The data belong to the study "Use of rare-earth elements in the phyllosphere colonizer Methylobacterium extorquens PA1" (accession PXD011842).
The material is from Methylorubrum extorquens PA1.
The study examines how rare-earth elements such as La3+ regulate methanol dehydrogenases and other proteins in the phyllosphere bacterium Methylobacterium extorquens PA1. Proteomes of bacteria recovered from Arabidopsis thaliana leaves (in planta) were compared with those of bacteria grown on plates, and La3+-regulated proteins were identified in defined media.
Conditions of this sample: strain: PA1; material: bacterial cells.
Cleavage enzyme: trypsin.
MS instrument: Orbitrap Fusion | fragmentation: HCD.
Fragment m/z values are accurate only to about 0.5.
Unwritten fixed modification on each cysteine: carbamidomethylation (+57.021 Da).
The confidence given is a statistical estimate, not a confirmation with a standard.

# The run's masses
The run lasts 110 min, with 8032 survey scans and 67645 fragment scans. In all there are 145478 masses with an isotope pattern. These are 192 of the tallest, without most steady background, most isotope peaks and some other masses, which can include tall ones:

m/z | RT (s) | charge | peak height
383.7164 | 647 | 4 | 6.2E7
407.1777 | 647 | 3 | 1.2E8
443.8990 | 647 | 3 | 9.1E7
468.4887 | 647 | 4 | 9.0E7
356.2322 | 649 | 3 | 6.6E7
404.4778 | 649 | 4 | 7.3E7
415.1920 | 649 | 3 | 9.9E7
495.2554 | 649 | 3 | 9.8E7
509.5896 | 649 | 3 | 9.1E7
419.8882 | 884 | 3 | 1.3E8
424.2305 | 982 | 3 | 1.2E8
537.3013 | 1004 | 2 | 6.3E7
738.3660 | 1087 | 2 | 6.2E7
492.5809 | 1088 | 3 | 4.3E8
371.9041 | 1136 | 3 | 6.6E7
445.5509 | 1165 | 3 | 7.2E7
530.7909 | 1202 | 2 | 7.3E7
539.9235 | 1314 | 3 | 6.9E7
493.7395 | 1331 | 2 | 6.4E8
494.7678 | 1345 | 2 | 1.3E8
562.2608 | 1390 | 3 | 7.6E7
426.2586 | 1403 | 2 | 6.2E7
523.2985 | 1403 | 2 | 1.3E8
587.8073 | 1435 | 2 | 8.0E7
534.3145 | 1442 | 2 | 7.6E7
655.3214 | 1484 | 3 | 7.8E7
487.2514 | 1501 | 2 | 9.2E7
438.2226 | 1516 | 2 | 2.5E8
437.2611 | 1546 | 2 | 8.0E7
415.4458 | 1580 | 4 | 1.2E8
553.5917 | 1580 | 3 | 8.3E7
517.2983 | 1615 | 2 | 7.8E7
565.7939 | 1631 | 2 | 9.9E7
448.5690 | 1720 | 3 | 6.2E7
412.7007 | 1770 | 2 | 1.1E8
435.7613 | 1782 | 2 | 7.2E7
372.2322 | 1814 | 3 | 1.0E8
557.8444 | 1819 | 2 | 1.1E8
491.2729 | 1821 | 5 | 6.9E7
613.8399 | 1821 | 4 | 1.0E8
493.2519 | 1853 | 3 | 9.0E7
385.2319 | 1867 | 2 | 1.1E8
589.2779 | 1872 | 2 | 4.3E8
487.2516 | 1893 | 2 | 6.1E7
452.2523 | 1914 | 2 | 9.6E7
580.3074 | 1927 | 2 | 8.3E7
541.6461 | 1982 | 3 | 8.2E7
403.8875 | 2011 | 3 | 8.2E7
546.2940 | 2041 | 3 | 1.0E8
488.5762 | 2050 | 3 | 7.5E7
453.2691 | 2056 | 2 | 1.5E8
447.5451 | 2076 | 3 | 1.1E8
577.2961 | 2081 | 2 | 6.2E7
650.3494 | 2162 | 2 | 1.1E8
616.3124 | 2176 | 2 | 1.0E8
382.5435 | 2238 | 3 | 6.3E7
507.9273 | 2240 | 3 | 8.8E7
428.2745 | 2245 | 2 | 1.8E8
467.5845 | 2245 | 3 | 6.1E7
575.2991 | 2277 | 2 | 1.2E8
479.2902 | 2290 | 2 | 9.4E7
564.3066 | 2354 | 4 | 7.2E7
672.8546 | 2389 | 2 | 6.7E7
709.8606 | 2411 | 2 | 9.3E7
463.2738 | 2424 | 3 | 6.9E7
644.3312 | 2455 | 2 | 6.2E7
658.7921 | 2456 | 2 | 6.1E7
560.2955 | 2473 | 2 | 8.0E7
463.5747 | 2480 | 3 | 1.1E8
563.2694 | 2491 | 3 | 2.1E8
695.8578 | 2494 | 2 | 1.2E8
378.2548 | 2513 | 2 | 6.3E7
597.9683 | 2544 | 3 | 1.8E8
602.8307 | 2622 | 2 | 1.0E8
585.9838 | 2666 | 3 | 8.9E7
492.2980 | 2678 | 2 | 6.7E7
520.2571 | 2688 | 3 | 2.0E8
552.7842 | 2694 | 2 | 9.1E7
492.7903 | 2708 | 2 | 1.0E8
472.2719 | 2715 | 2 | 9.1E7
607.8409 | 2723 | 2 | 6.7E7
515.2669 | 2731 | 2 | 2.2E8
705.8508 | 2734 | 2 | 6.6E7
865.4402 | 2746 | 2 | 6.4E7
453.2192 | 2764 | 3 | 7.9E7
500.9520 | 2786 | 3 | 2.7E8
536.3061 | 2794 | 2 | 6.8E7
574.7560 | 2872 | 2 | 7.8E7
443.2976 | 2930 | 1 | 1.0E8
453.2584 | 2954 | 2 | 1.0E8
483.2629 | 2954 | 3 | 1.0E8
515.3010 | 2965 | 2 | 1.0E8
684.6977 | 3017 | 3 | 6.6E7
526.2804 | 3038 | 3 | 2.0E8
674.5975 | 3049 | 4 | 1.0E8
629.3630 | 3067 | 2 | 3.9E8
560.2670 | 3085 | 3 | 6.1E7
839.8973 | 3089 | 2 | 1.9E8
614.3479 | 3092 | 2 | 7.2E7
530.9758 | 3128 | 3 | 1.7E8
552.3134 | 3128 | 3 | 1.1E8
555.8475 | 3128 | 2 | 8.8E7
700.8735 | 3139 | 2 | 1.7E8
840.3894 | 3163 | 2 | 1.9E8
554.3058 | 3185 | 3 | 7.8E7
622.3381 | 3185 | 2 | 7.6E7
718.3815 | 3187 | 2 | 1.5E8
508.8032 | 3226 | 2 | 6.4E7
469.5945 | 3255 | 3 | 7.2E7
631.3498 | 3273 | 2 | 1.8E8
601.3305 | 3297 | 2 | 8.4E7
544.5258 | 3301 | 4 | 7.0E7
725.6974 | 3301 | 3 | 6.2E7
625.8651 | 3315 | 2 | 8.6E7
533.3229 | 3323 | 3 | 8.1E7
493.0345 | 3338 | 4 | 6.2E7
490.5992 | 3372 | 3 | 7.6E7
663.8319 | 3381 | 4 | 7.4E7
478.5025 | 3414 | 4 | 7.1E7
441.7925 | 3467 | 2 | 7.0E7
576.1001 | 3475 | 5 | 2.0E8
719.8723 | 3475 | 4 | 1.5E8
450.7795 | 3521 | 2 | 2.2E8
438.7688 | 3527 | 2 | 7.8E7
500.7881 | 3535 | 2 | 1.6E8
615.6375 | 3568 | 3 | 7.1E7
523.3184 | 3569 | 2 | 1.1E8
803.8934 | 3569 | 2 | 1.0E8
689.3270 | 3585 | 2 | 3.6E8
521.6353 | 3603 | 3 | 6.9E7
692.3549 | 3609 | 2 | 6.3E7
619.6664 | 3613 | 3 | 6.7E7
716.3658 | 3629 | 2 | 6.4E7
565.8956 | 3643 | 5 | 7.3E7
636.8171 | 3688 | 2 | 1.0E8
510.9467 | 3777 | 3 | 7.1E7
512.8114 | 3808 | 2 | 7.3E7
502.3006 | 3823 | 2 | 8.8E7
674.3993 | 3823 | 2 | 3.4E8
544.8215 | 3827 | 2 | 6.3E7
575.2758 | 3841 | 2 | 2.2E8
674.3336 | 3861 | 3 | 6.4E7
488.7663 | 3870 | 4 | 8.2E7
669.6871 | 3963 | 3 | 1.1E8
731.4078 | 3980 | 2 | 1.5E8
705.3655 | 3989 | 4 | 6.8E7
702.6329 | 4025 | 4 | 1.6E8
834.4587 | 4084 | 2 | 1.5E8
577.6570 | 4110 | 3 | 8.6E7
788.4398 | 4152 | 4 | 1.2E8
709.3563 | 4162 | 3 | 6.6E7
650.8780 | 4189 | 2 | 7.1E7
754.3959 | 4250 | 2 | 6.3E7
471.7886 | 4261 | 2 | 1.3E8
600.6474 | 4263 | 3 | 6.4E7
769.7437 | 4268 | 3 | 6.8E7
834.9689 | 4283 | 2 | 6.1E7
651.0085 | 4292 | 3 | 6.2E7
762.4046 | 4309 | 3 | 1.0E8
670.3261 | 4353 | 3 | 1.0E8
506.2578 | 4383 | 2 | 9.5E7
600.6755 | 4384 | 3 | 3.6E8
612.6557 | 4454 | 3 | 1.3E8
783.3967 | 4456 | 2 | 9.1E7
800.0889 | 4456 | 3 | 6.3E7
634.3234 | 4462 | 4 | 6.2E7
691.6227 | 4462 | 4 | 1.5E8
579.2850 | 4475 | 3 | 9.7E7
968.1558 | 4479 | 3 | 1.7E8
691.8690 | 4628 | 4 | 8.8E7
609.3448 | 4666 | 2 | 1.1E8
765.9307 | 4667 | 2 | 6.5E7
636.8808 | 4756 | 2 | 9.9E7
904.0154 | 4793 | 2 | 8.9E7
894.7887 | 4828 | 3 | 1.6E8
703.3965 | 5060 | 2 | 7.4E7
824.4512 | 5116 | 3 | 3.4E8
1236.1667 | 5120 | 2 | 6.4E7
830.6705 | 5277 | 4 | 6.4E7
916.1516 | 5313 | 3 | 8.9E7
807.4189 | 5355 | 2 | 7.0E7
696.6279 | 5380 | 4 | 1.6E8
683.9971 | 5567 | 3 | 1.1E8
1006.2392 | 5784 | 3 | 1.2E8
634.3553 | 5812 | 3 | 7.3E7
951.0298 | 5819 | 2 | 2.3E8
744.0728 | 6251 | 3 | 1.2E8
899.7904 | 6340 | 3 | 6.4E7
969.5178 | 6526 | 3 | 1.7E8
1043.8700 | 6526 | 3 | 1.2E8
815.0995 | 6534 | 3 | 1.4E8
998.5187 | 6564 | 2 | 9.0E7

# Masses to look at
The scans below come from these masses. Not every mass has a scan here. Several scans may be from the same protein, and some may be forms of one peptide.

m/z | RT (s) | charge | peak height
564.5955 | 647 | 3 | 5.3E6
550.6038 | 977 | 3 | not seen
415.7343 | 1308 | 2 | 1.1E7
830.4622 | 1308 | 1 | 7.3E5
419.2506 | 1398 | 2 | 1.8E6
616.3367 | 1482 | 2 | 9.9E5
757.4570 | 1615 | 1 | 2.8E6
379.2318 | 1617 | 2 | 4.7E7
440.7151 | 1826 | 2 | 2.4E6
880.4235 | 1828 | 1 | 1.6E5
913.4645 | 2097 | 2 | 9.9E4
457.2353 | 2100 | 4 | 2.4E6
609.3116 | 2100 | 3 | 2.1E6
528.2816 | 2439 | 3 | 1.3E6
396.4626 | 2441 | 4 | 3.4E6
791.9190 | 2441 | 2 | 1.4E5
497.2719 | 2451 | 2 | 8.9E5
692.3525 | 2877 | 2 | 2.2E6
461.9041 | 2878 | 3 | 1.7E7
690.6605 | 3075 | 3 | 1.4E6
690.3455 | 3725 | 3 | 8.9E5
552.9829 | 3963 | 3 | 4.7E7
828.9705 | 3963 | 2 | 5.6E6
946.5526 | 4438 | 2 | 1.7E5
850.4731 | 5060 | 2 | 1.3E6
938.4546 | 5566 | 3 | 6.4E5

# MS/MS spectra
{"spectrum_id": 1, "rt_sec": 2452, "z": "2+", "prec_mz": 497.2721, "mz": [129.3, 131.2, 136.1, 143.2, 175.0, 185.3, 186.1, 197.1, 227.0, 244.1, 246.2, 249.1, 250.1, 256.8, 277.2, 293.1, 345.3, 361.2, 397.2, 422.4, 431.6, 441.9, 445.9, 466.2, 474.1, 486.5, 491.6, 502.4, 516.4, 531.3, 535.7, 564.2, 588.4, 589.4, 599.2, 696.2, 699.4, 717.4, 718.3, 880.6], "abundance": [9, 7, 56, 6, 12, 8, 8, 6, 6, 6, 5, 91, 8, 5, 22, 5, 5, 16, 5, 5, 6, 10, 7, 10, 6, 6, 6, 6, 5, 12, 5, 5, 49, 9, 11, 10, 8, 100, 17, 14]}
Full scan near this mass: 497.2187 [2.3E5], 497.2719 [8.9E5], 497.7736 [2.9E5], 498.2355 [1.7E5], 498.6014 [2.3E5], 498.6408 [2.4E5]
Fragment ions:
175.0	y1
361.2	y3
531.3	y5
588.4	y6
717.4	y7
880.6	y8
277.2	b2
699.4	y7-H2O
249.1	a2
136.1	immonium Y
589.4	y6 isotope
718.3	y7 isotope
Suggested sequence: LYEGGLSVR
Assignment confidence: 0.99
Source protein: Penicillin-binding protein 1A (Mchl_3955, B7KYL5, Methylorubrum extorquens)

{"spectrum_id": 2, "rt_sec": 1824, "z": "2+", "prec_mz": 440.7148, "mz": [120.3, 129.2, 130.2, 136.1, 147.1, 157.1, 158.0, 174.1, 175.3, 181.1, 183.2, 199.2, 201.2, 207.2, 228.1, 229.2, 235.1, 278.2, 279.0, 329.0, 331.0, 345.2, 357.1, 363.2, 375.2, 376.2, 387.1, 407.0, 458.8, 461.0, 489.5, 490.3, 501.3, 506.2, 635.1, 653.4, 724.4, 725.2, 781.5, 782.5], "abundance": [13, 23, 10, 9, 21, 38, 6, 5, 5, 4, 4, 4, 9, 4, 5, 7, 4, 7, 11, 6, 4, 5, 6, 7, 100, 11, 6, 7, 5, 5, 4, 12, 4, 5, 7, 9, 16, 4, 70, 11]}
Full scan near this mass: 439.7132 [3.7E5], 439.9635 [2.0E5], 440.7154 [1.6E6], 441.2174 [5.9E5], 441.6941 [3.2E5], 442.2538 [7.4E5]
Fragment ions:
147.1	y1
278.2	y2
375.2	y3
490.3	y4
653.4	y5
724.4	y6
781.5	y7
157.1	b2
228.1	b3
506.2	b5
129.2	a2 or y1-H2O
136.1	immonium Y
376.2	y3 isotope
782.5	y7 isotope
Suggested sequence: VGAYDPMK
Assignment confidence: 0.99
Source protein: Small ribosomal subunit protein bS16 (rpsP, A9W0G1, Methylorubrum extorquens)

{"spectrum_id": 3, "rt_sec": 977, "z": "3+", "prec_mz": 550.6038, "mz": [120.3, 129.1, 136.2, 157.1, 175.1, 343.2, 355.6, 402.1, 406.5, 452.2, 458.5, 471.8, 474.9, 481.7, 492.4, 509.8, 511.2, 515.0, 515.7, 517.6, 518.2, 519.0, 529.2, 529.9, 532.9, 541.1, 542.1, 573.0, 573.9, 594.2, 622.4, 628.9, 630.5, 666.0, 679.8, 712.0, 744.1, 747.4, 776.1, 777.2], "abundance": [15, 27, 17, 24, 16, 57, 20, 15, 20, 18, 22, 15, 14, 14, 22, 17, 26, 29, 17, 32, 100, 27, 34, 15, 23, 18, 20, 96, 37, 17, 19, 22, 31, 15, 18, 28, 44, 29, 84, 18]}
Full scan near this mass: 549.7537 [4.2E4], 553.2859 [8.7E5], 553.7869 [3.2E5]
Fragment ions:
175.1	y1
343.2	y3
573.0	y10++
630.5	y11++
712.0	y12++
747.4	y13++
776.1	y14++
517.6	y14+++
157.1	b2
129.1	a2
136.2	immonium Y
Suggested sequence: VGAYDPM[Oxidation]KAKDDPAR
Assignment confidence: 0.99
Source protein: Small ribosomal subunit protein bS16 (rpsP, A9W0G1, Methylorubrum extorquens)

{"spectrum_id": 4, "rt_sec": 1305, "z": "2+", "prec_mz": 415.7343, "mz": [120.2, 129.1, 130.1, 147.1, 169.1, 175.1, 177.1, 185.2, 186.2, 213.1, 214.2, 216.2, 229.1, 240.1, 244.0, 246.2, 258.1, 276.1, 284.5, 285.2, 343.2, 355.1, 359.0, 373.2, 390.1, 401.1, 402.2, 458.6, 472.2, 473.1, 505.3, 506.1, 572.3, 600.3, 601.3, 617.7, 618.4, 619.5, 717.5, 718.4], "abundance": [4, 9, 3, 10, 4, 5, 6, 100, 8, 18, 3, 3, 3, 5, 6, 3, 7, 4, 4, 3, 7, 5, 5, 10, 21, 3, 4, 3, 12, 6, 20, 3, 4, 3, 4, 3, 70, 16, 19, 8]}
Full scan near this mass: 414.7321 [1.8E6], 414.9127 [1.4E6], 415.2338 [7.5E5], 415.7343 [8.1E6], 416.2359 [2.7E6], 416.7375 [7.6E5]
Fragment ions:
147.1	y1
276.1	y2
390.1	y3
505.3	y4
618.4	y5
717.5	y6
213.1	b2
129.1	y1-H2O
258.1	y2-H2O
373.2	y3-NH3
600.3	y5-H2O
601.3	y5-NH3
185.2	a2
506.1	y4 isotope
619.5	y5 isotope
718.4	y6 isotope
Suggested sequence: IVLDNEK
Assignment confidence: 0.98
Source protein: Small ribosomal subunit protein bS16 (rpsP, A9W0G1, Methylorubrum extorquens)

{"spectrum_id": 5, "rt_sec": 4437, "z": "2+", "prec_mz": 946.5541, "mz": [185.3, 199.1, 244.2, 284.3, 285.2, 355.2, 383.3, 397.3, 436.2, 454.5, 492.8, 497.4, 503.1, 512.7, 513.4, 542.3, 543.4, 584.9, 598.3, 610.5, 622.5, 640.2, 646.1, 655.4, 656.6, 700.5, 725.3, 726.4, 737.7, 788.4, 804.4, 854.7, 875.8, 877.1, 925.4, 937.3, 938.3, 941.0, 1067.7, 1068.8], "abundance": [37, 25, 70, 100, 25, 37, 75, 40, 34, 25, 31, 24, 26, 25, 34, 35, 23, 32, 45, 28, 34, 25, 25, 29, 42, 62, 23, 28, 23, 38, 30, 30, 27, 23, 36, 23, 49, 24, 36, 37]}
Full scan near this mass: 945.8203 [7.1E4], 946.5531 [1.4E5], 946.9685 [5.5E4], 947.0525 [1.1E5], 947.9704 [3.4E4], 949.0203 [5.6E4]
Fragment ions:
244.2	y2
542.3	y5
655.4	y6
854.7	y8
1067.7	y11
185.3	b2
284.3	b3
383.3	b4
610.5	b6
Suggested sequence: LAVVLNTNGGVAQIGLQPK
Assignment confidence: 0.99
Source protein: Penicillin-binding protein 1A (Mchl_3955, B7KYL5, Methylorubrum extorquens)

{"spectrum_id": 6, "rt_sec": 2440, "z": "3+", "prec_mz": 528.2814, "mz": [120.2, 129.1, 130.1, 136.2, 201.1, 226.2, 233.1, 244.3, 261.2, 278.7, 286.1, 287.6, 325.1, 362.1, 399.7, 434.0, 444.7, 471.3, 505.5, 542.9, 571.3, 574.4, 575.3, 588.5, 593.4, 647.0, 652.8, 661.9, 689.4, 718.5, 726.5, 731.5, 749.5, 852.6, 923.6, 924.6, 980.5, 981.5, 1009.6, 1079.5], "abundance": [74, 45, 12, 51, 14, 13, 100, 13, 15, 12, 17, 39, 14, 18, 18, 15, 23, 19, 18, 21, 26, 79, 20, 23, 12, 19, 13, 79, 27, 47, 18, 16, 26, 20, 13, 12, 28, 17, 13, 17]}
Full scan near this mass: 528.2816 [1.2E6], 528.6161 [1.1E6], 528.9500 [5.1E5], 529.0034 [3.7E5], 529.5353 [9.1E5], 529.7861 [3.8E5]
Fragment ions:
574.4	y5
287.6	y5++
689.4	y6
852.6	y7
923.6	y8
980.5	y9
1079.5	y10
661.9	y12++
718.5	y13++
261.2	b2
731.5	b7
1009.6	b9
505.5	b9++
129.1	y1-H2O
201.1	y2-NH3
652.8	y12-H2O++
233.1	a2
120.2	immonium F
136.2	immonium Y
575.3	y5 isotope
981.5	y9 isotope
Suggested sequence: FIDKVGAYDPMKAK
Assignment confidence: 0.99
Source protein: Small ribosomal subunit protein bS16 (rpsP, A9W0G1, Methylorubrum extorquens)

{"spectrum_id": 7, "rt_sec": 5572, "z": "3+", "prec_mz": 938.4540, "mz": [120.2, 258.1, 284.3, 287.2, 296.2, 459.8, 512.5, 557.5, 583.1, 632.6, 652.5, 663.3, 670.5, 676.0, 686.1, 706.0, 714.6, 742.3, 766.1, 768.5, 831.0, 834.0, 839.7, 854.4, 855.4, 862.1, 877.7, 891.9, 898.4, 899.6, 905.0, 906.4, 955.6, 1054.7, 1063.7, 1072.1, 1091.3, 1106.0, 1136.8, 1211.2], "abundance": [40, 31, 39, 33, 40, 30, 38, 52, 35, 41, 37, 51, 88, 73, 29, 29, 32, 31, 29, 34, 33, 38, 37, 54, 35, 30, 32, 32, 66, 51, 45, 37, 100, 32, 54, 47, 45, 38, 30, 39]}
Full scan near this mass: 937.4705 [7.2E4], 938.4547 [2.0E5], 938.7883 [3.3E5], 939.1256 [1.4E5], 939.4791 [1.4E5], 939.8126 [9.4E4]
Fragment ions:
898.4	y8
955.6	y9
1054.7	y10
557.5	b5
670.5	b6
652.5	b6-H2O
120.2	immonium F
Suggested sequence: LLDTNLPDSQEVESFAVGESYSVTGR
Assignment confidence: 0.60
Source protein: Glycogen debranching enzyme (glgX, A0A1S1P9I3, Methylorubrum extorquens), if the peptide is right

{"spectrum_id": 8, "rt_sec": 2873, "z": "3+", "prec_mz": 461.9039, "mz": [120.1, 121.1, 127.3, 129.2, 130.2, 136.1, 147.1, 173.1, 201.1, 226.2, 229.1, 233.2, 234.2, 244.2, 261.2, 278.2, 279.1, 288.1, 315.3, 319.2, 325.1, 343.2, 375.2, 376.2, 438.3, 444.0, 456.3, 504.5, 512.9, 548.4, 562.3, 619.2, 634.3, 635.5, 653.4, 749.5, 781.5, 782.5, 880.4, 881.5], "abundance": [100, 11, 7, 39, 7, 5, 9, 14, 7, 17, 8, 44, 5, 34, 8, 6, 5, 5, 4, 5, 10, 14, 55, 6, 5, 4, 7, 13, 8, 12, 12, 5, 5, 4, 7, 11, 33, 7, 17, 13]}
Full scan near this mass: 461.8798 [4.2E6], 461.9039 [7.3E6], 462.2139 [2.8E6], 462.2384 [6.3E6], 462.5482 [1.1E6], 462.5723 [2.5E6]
Against scan 6, the neutral mass is about 199.13 Da lighter. Recurring here: scan 6's b2. Shifted by that mass, divided by the ion's charge: scan 6's y5 to 375.2 (y3 here), y7 to 653.4 (y5 here), y9 to 781.5 (y7 here), y10 to 880.4 (y8 here), y12++ to 562.3 (y10++ here).
Fragment ions:
147.1	y1
278.2	y2
375.2	y3
653.4	y5
781.5	y7
880.4	y8
562.3	y10++
261.2	b2
129.2	y1-H2O
233.2	a2
504.5	b4 or y9++
120.1	immonium F
136.1	immonium Y
782.5	y7 isotope
Suggested sequence: FIDKVGAYDPMK
Assignment confidence: 0.99
Source protein: Small ribosomal subunit protein bS16 (rpsP, A9W0G1, Methylorubrum extorquens)

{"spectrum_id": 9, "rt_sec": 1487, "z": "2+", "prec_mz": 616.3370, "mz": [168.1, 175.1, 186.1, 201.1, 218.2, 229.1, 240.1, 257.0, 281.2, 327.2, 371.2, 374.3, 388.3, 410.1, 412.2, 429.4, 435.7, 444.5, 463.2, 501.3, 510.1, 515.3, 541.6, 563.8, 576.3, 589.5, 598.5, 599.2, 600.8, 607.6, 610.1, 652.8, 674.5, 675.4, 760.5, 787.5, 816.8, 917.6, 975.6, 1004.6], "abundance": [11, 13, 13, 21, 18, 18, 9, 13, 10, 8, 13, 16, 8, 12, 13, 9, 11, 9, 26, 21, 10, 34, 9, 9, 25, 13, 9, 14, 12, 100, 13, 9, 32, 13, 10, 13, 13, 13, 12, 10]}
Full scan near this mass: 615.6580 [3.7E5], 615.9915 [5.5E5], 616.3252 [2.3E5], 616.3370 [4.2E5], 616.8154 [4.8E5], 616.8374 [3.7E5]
Fragment ions:
218.2	y2
674.5	y6
975.6	y9
186.1	b2
257.0	b3
201.1	y2-NH3
168.1	b2-H2O
240.1	b3-NH3
327.2	b4-NH3
229.1	a3
787.5	y7 or b8
607.6	prec-H2O++
675.4	y6 isotope
Suggested sequence: QGASTITQQVAK
Assignment confidence: 0.99
Source protein: Penicillin-binding protein 1A (Mchl_3955, B7KYL5, Methylorubrum extorquens)

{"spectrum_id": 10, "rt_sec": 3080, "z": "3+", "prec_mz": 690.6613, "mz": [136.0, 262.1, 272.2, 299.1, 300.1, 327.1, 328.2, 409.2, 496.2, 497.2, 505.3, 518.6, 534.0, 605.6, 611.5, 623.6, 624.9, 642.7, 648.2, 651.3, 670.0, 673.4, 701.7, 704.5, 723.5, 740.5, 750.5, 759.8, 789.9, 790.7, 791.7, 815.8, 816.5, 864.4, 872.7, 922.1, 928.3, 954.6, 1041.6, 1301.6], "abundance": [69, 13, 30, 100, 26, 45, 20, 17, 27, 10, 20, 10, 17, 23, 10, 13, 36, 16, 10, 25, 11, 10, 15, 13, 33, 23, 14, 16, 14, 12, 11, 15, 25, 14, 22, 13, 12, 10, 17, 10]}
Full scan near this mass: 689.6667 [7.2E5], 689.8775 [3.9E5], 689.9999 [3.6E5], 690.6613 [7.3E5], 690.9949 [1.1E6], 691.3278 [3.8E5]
Fragment ions:
272.2	y2
409.2	y3
496.2	y4
723.5	y6
701.7	y13++
815.8	y15++
872.7	y16++
327.1	b2
928.3	b8
299.1	a2
651.3	b5-H2O or y12++
136.0	immonium Y
497.2	y4 isotope
Suggested sequence: YYINDTGTGNTFNLSHPR
Assignment confidence: 0.99
Source protein: Glycogen debranching enzyme (glgX, A0A1S1P9I3, Methylorubrum extorquens)

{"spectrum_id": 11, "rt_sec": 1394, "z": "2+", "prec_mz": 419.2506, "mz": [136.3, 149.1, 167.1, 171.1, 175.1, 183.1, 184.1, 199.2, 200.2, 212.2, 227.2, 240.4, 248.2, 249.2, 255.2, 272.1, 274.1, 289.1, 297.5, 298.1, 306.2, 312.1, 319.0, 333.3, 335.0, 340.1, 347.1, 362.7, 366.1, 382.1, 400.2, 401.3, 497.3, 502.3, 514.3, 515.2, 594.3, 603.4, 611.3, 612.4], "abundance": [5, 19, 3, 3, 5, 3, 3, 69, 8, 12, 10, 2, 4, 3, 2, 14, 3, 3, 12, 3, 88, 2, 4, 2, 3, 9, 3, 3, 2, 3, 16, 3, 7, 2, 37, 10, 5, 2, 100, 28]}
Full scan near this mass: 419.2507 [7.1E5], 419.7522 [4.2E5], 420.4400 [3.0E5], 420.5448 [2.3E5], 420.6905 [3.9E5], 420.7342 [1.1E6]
Fragment ions:
175.1	y1
272.1	y2
400.2	y3
514.3	y4
611.3	y5
362.7	y6++
227.2	b2
255.2	y2-NH3
497.3	y4-NH3
594.3	y5-NH3
199.2	a2
306.2	b3-H2O or y5++
401.3	y3 isotope
515.2	y4 isotope
612.4	y5 isotope
Suggested sequence: LLPNQPR
Assignment confidence: 0.99
Source protein: Glycogen debranching enzyme (glgX, A0A1S1P9I3, Methylorubrum extorquens)

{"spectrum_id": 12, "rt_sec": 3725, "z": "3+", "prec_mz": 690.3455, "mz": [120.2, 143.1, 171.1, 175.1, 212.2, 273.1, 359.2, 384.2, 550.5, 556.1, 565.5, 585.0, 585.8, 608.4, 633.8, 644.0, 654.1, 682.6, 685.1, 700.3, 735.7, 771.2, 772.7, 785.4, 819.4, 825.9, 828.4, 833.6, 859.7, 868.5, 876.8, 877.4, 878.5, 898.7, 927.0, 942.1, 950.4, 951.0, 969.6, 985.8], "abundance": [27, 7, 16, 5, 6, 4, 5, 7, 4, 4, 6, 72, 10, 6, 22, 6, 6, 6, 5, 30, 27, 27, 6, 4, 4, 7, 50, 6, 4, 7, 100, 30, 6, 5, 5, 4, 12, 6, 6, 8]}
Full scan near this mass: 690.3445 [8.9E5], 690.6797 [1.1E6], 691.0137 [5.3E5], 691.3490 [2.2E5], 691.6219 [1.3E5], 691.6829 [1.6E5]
Fragment ions:
175.1	y1
550.5	y8++
700.3	y11++
735.7	y12++
771.2	y13++
828.4	y14++
876.8	y15++
585.0	y15+++
950.4	y16++
985.8	y17++
171.1	b2
785.4	b8
143.1	a2
633.8	y16+++ or y10-H2O++
120.2	immonium F
Suggested sequence: VAFPNAANANYFTEEVRR
Assignment confidence: 0.99
Source protein: Penicillin-binding protein 1A (Mchl_3955, B7KYL5, Methylorubrum extorquens)

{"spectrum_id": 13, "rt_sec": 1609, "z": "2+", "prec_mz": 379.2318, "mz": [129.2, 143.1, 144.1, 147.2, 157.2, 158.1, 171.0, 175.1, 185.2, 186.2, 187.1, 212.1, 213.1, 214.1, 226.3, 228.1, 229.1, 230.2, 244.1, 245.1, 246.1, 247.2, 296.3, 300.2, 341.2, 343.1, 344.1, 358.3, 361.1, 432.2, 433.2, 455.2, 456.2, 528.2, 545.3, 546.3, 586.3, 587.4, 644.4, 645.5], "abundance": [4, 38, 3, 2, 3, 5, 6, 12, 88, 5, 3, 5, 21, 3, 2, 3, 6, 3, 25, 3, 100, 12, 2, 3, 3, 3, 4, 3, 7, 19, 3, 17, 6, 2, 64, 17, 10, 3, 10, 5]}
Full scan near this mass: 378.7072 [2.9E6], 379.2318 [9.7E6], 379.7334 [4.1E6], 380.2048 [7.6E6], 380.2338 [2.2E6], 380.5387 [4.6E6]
Fragment ions:
175.1	y1
246.1	y2
361.1	y3
432.2	y4
545.3	y5
644.4	y6
213.1	b2
158.1	y1-NH3
228.1	y2-H2O
229.1	y2-NH3
343.1	y3-H2O
344.1	y3-NH3
528.2	y5-NH3
185.2	a2
433.2	y4 isotope
546.3	y5 isotope
645.5	y6 isotope
Suggested sequence: IVIADAR
Assignment confidence: 0.99
Source protein: Small ribosomal subunit protein bS16 (rpsP, A9W0G1, Methylorubrum extorquens)

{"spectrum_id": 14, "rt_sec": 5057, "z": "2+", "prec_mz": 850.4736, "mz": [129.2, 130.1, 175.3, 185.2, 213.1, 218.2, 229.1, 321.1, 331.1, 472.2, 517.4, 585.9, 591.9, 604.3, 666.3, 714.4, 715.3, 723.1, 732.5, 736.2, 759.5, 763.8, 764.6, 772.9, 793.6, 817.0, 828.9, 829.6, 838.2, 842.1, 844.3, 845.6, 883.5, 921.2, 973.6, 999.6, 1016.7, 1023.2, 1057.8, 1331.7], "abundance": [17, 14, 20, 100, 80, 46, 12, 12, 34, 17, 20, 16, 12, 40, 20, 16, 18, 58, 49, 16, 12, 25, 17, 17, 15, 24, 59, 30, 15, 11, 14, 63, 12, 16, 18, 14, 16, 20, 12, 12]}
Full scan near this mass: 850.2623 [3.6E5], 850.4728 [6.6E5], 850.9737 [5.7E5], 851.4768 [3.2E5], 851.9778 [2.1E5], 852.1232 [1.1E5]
Fragment ions:
218.2	y2
331.1	y3
517.4	y4
604.3	y5
732.5	y6
845.6	y7
973.6	y8
1331.7	y11
666.3	y11++
723.1	y12++
714.4	y6-H2O
715.3	y6-NH3
129.2	a1 or y1-H2O
Suggested sequence: [Carbamyl]-IVLDNEKIQSWLAK
Assignment confidence: 0.45
Other candidates: IVLDNEK[Carbamyl]IQSWLAK (confidence 0.45)
Localization is not certain.
Source protein: Small ribosomal subunit protein bS16 (rpsP, A9W0G1, Methylorubrum extorquens)

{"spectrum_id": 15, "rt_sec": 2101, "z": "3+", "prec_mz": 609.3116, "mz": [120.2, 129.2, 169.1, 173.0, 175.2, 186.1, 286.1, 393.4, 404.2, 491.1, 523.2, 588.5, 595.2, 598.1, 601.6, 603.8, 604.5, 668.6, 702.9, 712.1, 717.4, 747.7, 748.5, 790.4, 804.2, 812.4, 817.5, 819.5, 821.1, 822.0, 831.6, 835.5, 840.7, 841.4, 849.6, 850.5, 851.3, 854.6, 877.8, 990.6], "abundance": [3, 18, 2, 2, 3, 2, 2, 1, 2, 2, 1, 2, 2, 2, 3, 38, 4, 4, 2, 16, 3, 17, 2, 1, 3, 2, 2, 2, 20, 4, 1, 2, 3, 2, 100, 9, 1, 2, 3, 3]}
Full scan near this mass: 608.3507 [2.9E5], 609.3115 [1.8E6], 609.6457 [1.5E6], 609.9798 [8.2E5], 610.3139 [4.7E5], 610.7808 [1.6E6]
Fragment ions:
175.2	y1
668.6	y11++
712.1	y12++
747.7	y13++
821.1	y14++
849.6	y15++
819.5	b8
588.5	b11++
717.4	b13++
990.6	y8-NH3
702.9	y12-H2O++
840.7	y15-H2O++
169.1	b2-NH3
817.5	b15-H2O++
120.2	immonium F
Suggested sequence: KGFASEQAISREEAFR
Assignment confidence: 0.99
Source protein: SufD family Fe-S cluster assembly protein (KEC54_22400, A0AAX3WF51, Methylorubrum extorquens)

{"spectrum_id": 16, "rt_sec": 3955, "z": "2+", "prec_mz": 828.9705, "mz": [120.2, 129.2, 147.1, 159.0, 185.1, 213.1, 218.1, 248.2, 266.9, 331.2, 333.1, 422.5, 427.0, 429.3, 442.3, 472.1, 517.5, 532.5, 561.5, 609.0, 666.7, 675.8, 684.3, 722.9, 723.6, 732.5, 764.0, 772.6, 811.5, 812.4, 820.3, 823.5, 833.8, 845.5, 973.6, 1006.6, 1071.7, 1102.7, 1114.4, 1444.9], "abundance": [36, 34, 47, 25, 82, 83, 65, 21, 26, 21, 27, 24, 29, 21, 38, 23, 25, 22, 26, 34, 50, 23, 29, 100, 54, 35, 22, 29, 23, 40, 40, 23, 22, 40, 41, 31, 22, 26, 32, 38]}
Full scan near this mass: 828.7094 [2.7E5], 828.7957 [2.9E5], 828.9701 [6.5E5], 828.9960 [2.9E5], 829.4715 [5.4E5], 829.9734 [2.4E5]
Against scan 4, this peptide measures about 826.47 Da heavier. Shared peaks include that scan's b2 and y1. Moved by the same mass: that scan's y2 to 1102.7 (y9 here), y5 to 1444.9 (y12 here).
Fragment ions:
147.1	y1
218.1	y2
331.2	y3
517.5	y4
732.5	y6
845.5	y7
973.6	y8
1102.7	y9
609.0	y10++
666.7	y11++
1444.9	y12
722.9	y12++
772.6	y13++
213.1	b2
684.3	b6
812.4	b7
129.2	y1-H2O
185.1	a2
820.3	prec-H2O++
159.0	immonium W
Suggested sequence: IVLDNEKIQSWLAK
Assignment confidence: 0.99
Source protein: Small ribosomal subunit protein bS16 (rpsP, A9W0G1, Methylorubrum extorquens)

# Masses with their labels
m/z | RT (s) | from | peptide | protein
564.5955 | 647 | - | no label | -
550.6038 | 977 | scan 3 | VGAYDPM[Oxidation]KAKDDPAR | rpsP
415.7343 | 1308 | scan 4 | IVLDNEK | rpsP
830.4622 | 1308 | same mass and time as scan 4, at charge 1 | IVLDNEK | rpsP
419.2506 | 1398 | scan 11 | LLPNQPR | glgX
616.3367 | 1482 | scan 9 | QGASTITQQVAK | Penicillin-binding protein 1A (B7KYL5)
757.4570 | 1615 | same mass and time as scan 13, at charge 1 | IVIADAR | rpsP
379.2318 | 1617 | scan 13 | IVIADAR | rpsP
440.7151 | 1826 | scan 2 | VGAYDPMK | rpsP
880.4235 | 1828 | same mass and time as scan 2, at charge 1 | VGAYDPMK | rpsP
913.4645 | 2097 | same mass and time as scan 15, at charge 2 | KGFASEQAISREEAFR | SufD family Fe-S cluster assembly protein (A0AAX3WF51)
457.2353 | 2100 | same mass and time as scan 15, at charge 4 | KGFASEQAISREEAFR | SufD family Fe-S cluster assembly protein (A0AAX3WF51)
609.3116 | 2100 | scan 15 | KGFASEQAISREEAFR | SufD family Fe-S cluster assembly protein (A0AAX3WF51)
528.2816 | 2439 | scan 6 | FIDKVGAYDPMKAK | rpsP
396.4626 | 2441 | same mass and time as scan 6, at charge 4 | FIDKVGAYDPMKAK | rpsP
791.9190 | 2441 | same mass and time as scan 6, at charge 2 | FIDKVGAYDPMKAK | rpsP
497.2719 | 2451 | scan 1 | LYEGGLSVR | Penicillin-binding protein 1A (B7KYL5)
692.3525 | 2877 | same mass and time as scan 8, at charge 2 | FIDKVGAYDPMK | rpsP
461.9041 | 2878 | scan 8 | FIDKVGAYDPMK | rpsP
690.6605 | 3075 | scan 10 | YYINDTGTGNTFNLSHPR | glgX
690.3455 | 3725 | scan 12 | VAFPNAANANYFTEEVRR | Penicillin-binding protein 1A (B7KYL5)
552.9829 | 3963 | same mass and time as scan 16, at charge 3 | IVLDNEKIQSWLAK | rpsP
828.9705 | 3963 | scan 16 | IVLDNEKIQSWLAK | rpsP
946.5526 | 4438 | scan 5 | LAVVLNTNGGVAQIGLQPK | Penicillin-binding protein 1A (B7KYL5)
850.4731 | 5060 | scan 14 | [Carbamyl]-IVLDNEKIQSWLAK (site uncertain) | rpsP
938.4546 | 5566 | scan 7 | LLDTNLPDSQEVESFAVGESYSVTGR (uncertain) | glgX, if the peptide is right

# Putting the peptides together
- Scans 1, 5, 9 and 12: 4 peptides of Penicillin-binding protein 1A (Mchl_3955, B7KYL5, Methylorubrum extorquens). These scans cover residues 119-130, 262-279, 290-298 and 358-376 of its 805 residues.
- Scans 2, 3, 4, 6, 8, 13, 14 and 16: 7 peptides of Small ribosomal subunit protein bS16 (rpsP, A9W0G1, Methylorubrum extorquens). These scans cover residues 20-26 and 33-65 of its 120 residues.
- Scans 10 and 11: 2 peptides of Glycogen debranching enzyme (glgX, A0A1S1P9I3, Methylorubrum extorquens). These scans cover residues 313-337 of its 758 residues. Scan 7 may belong here too.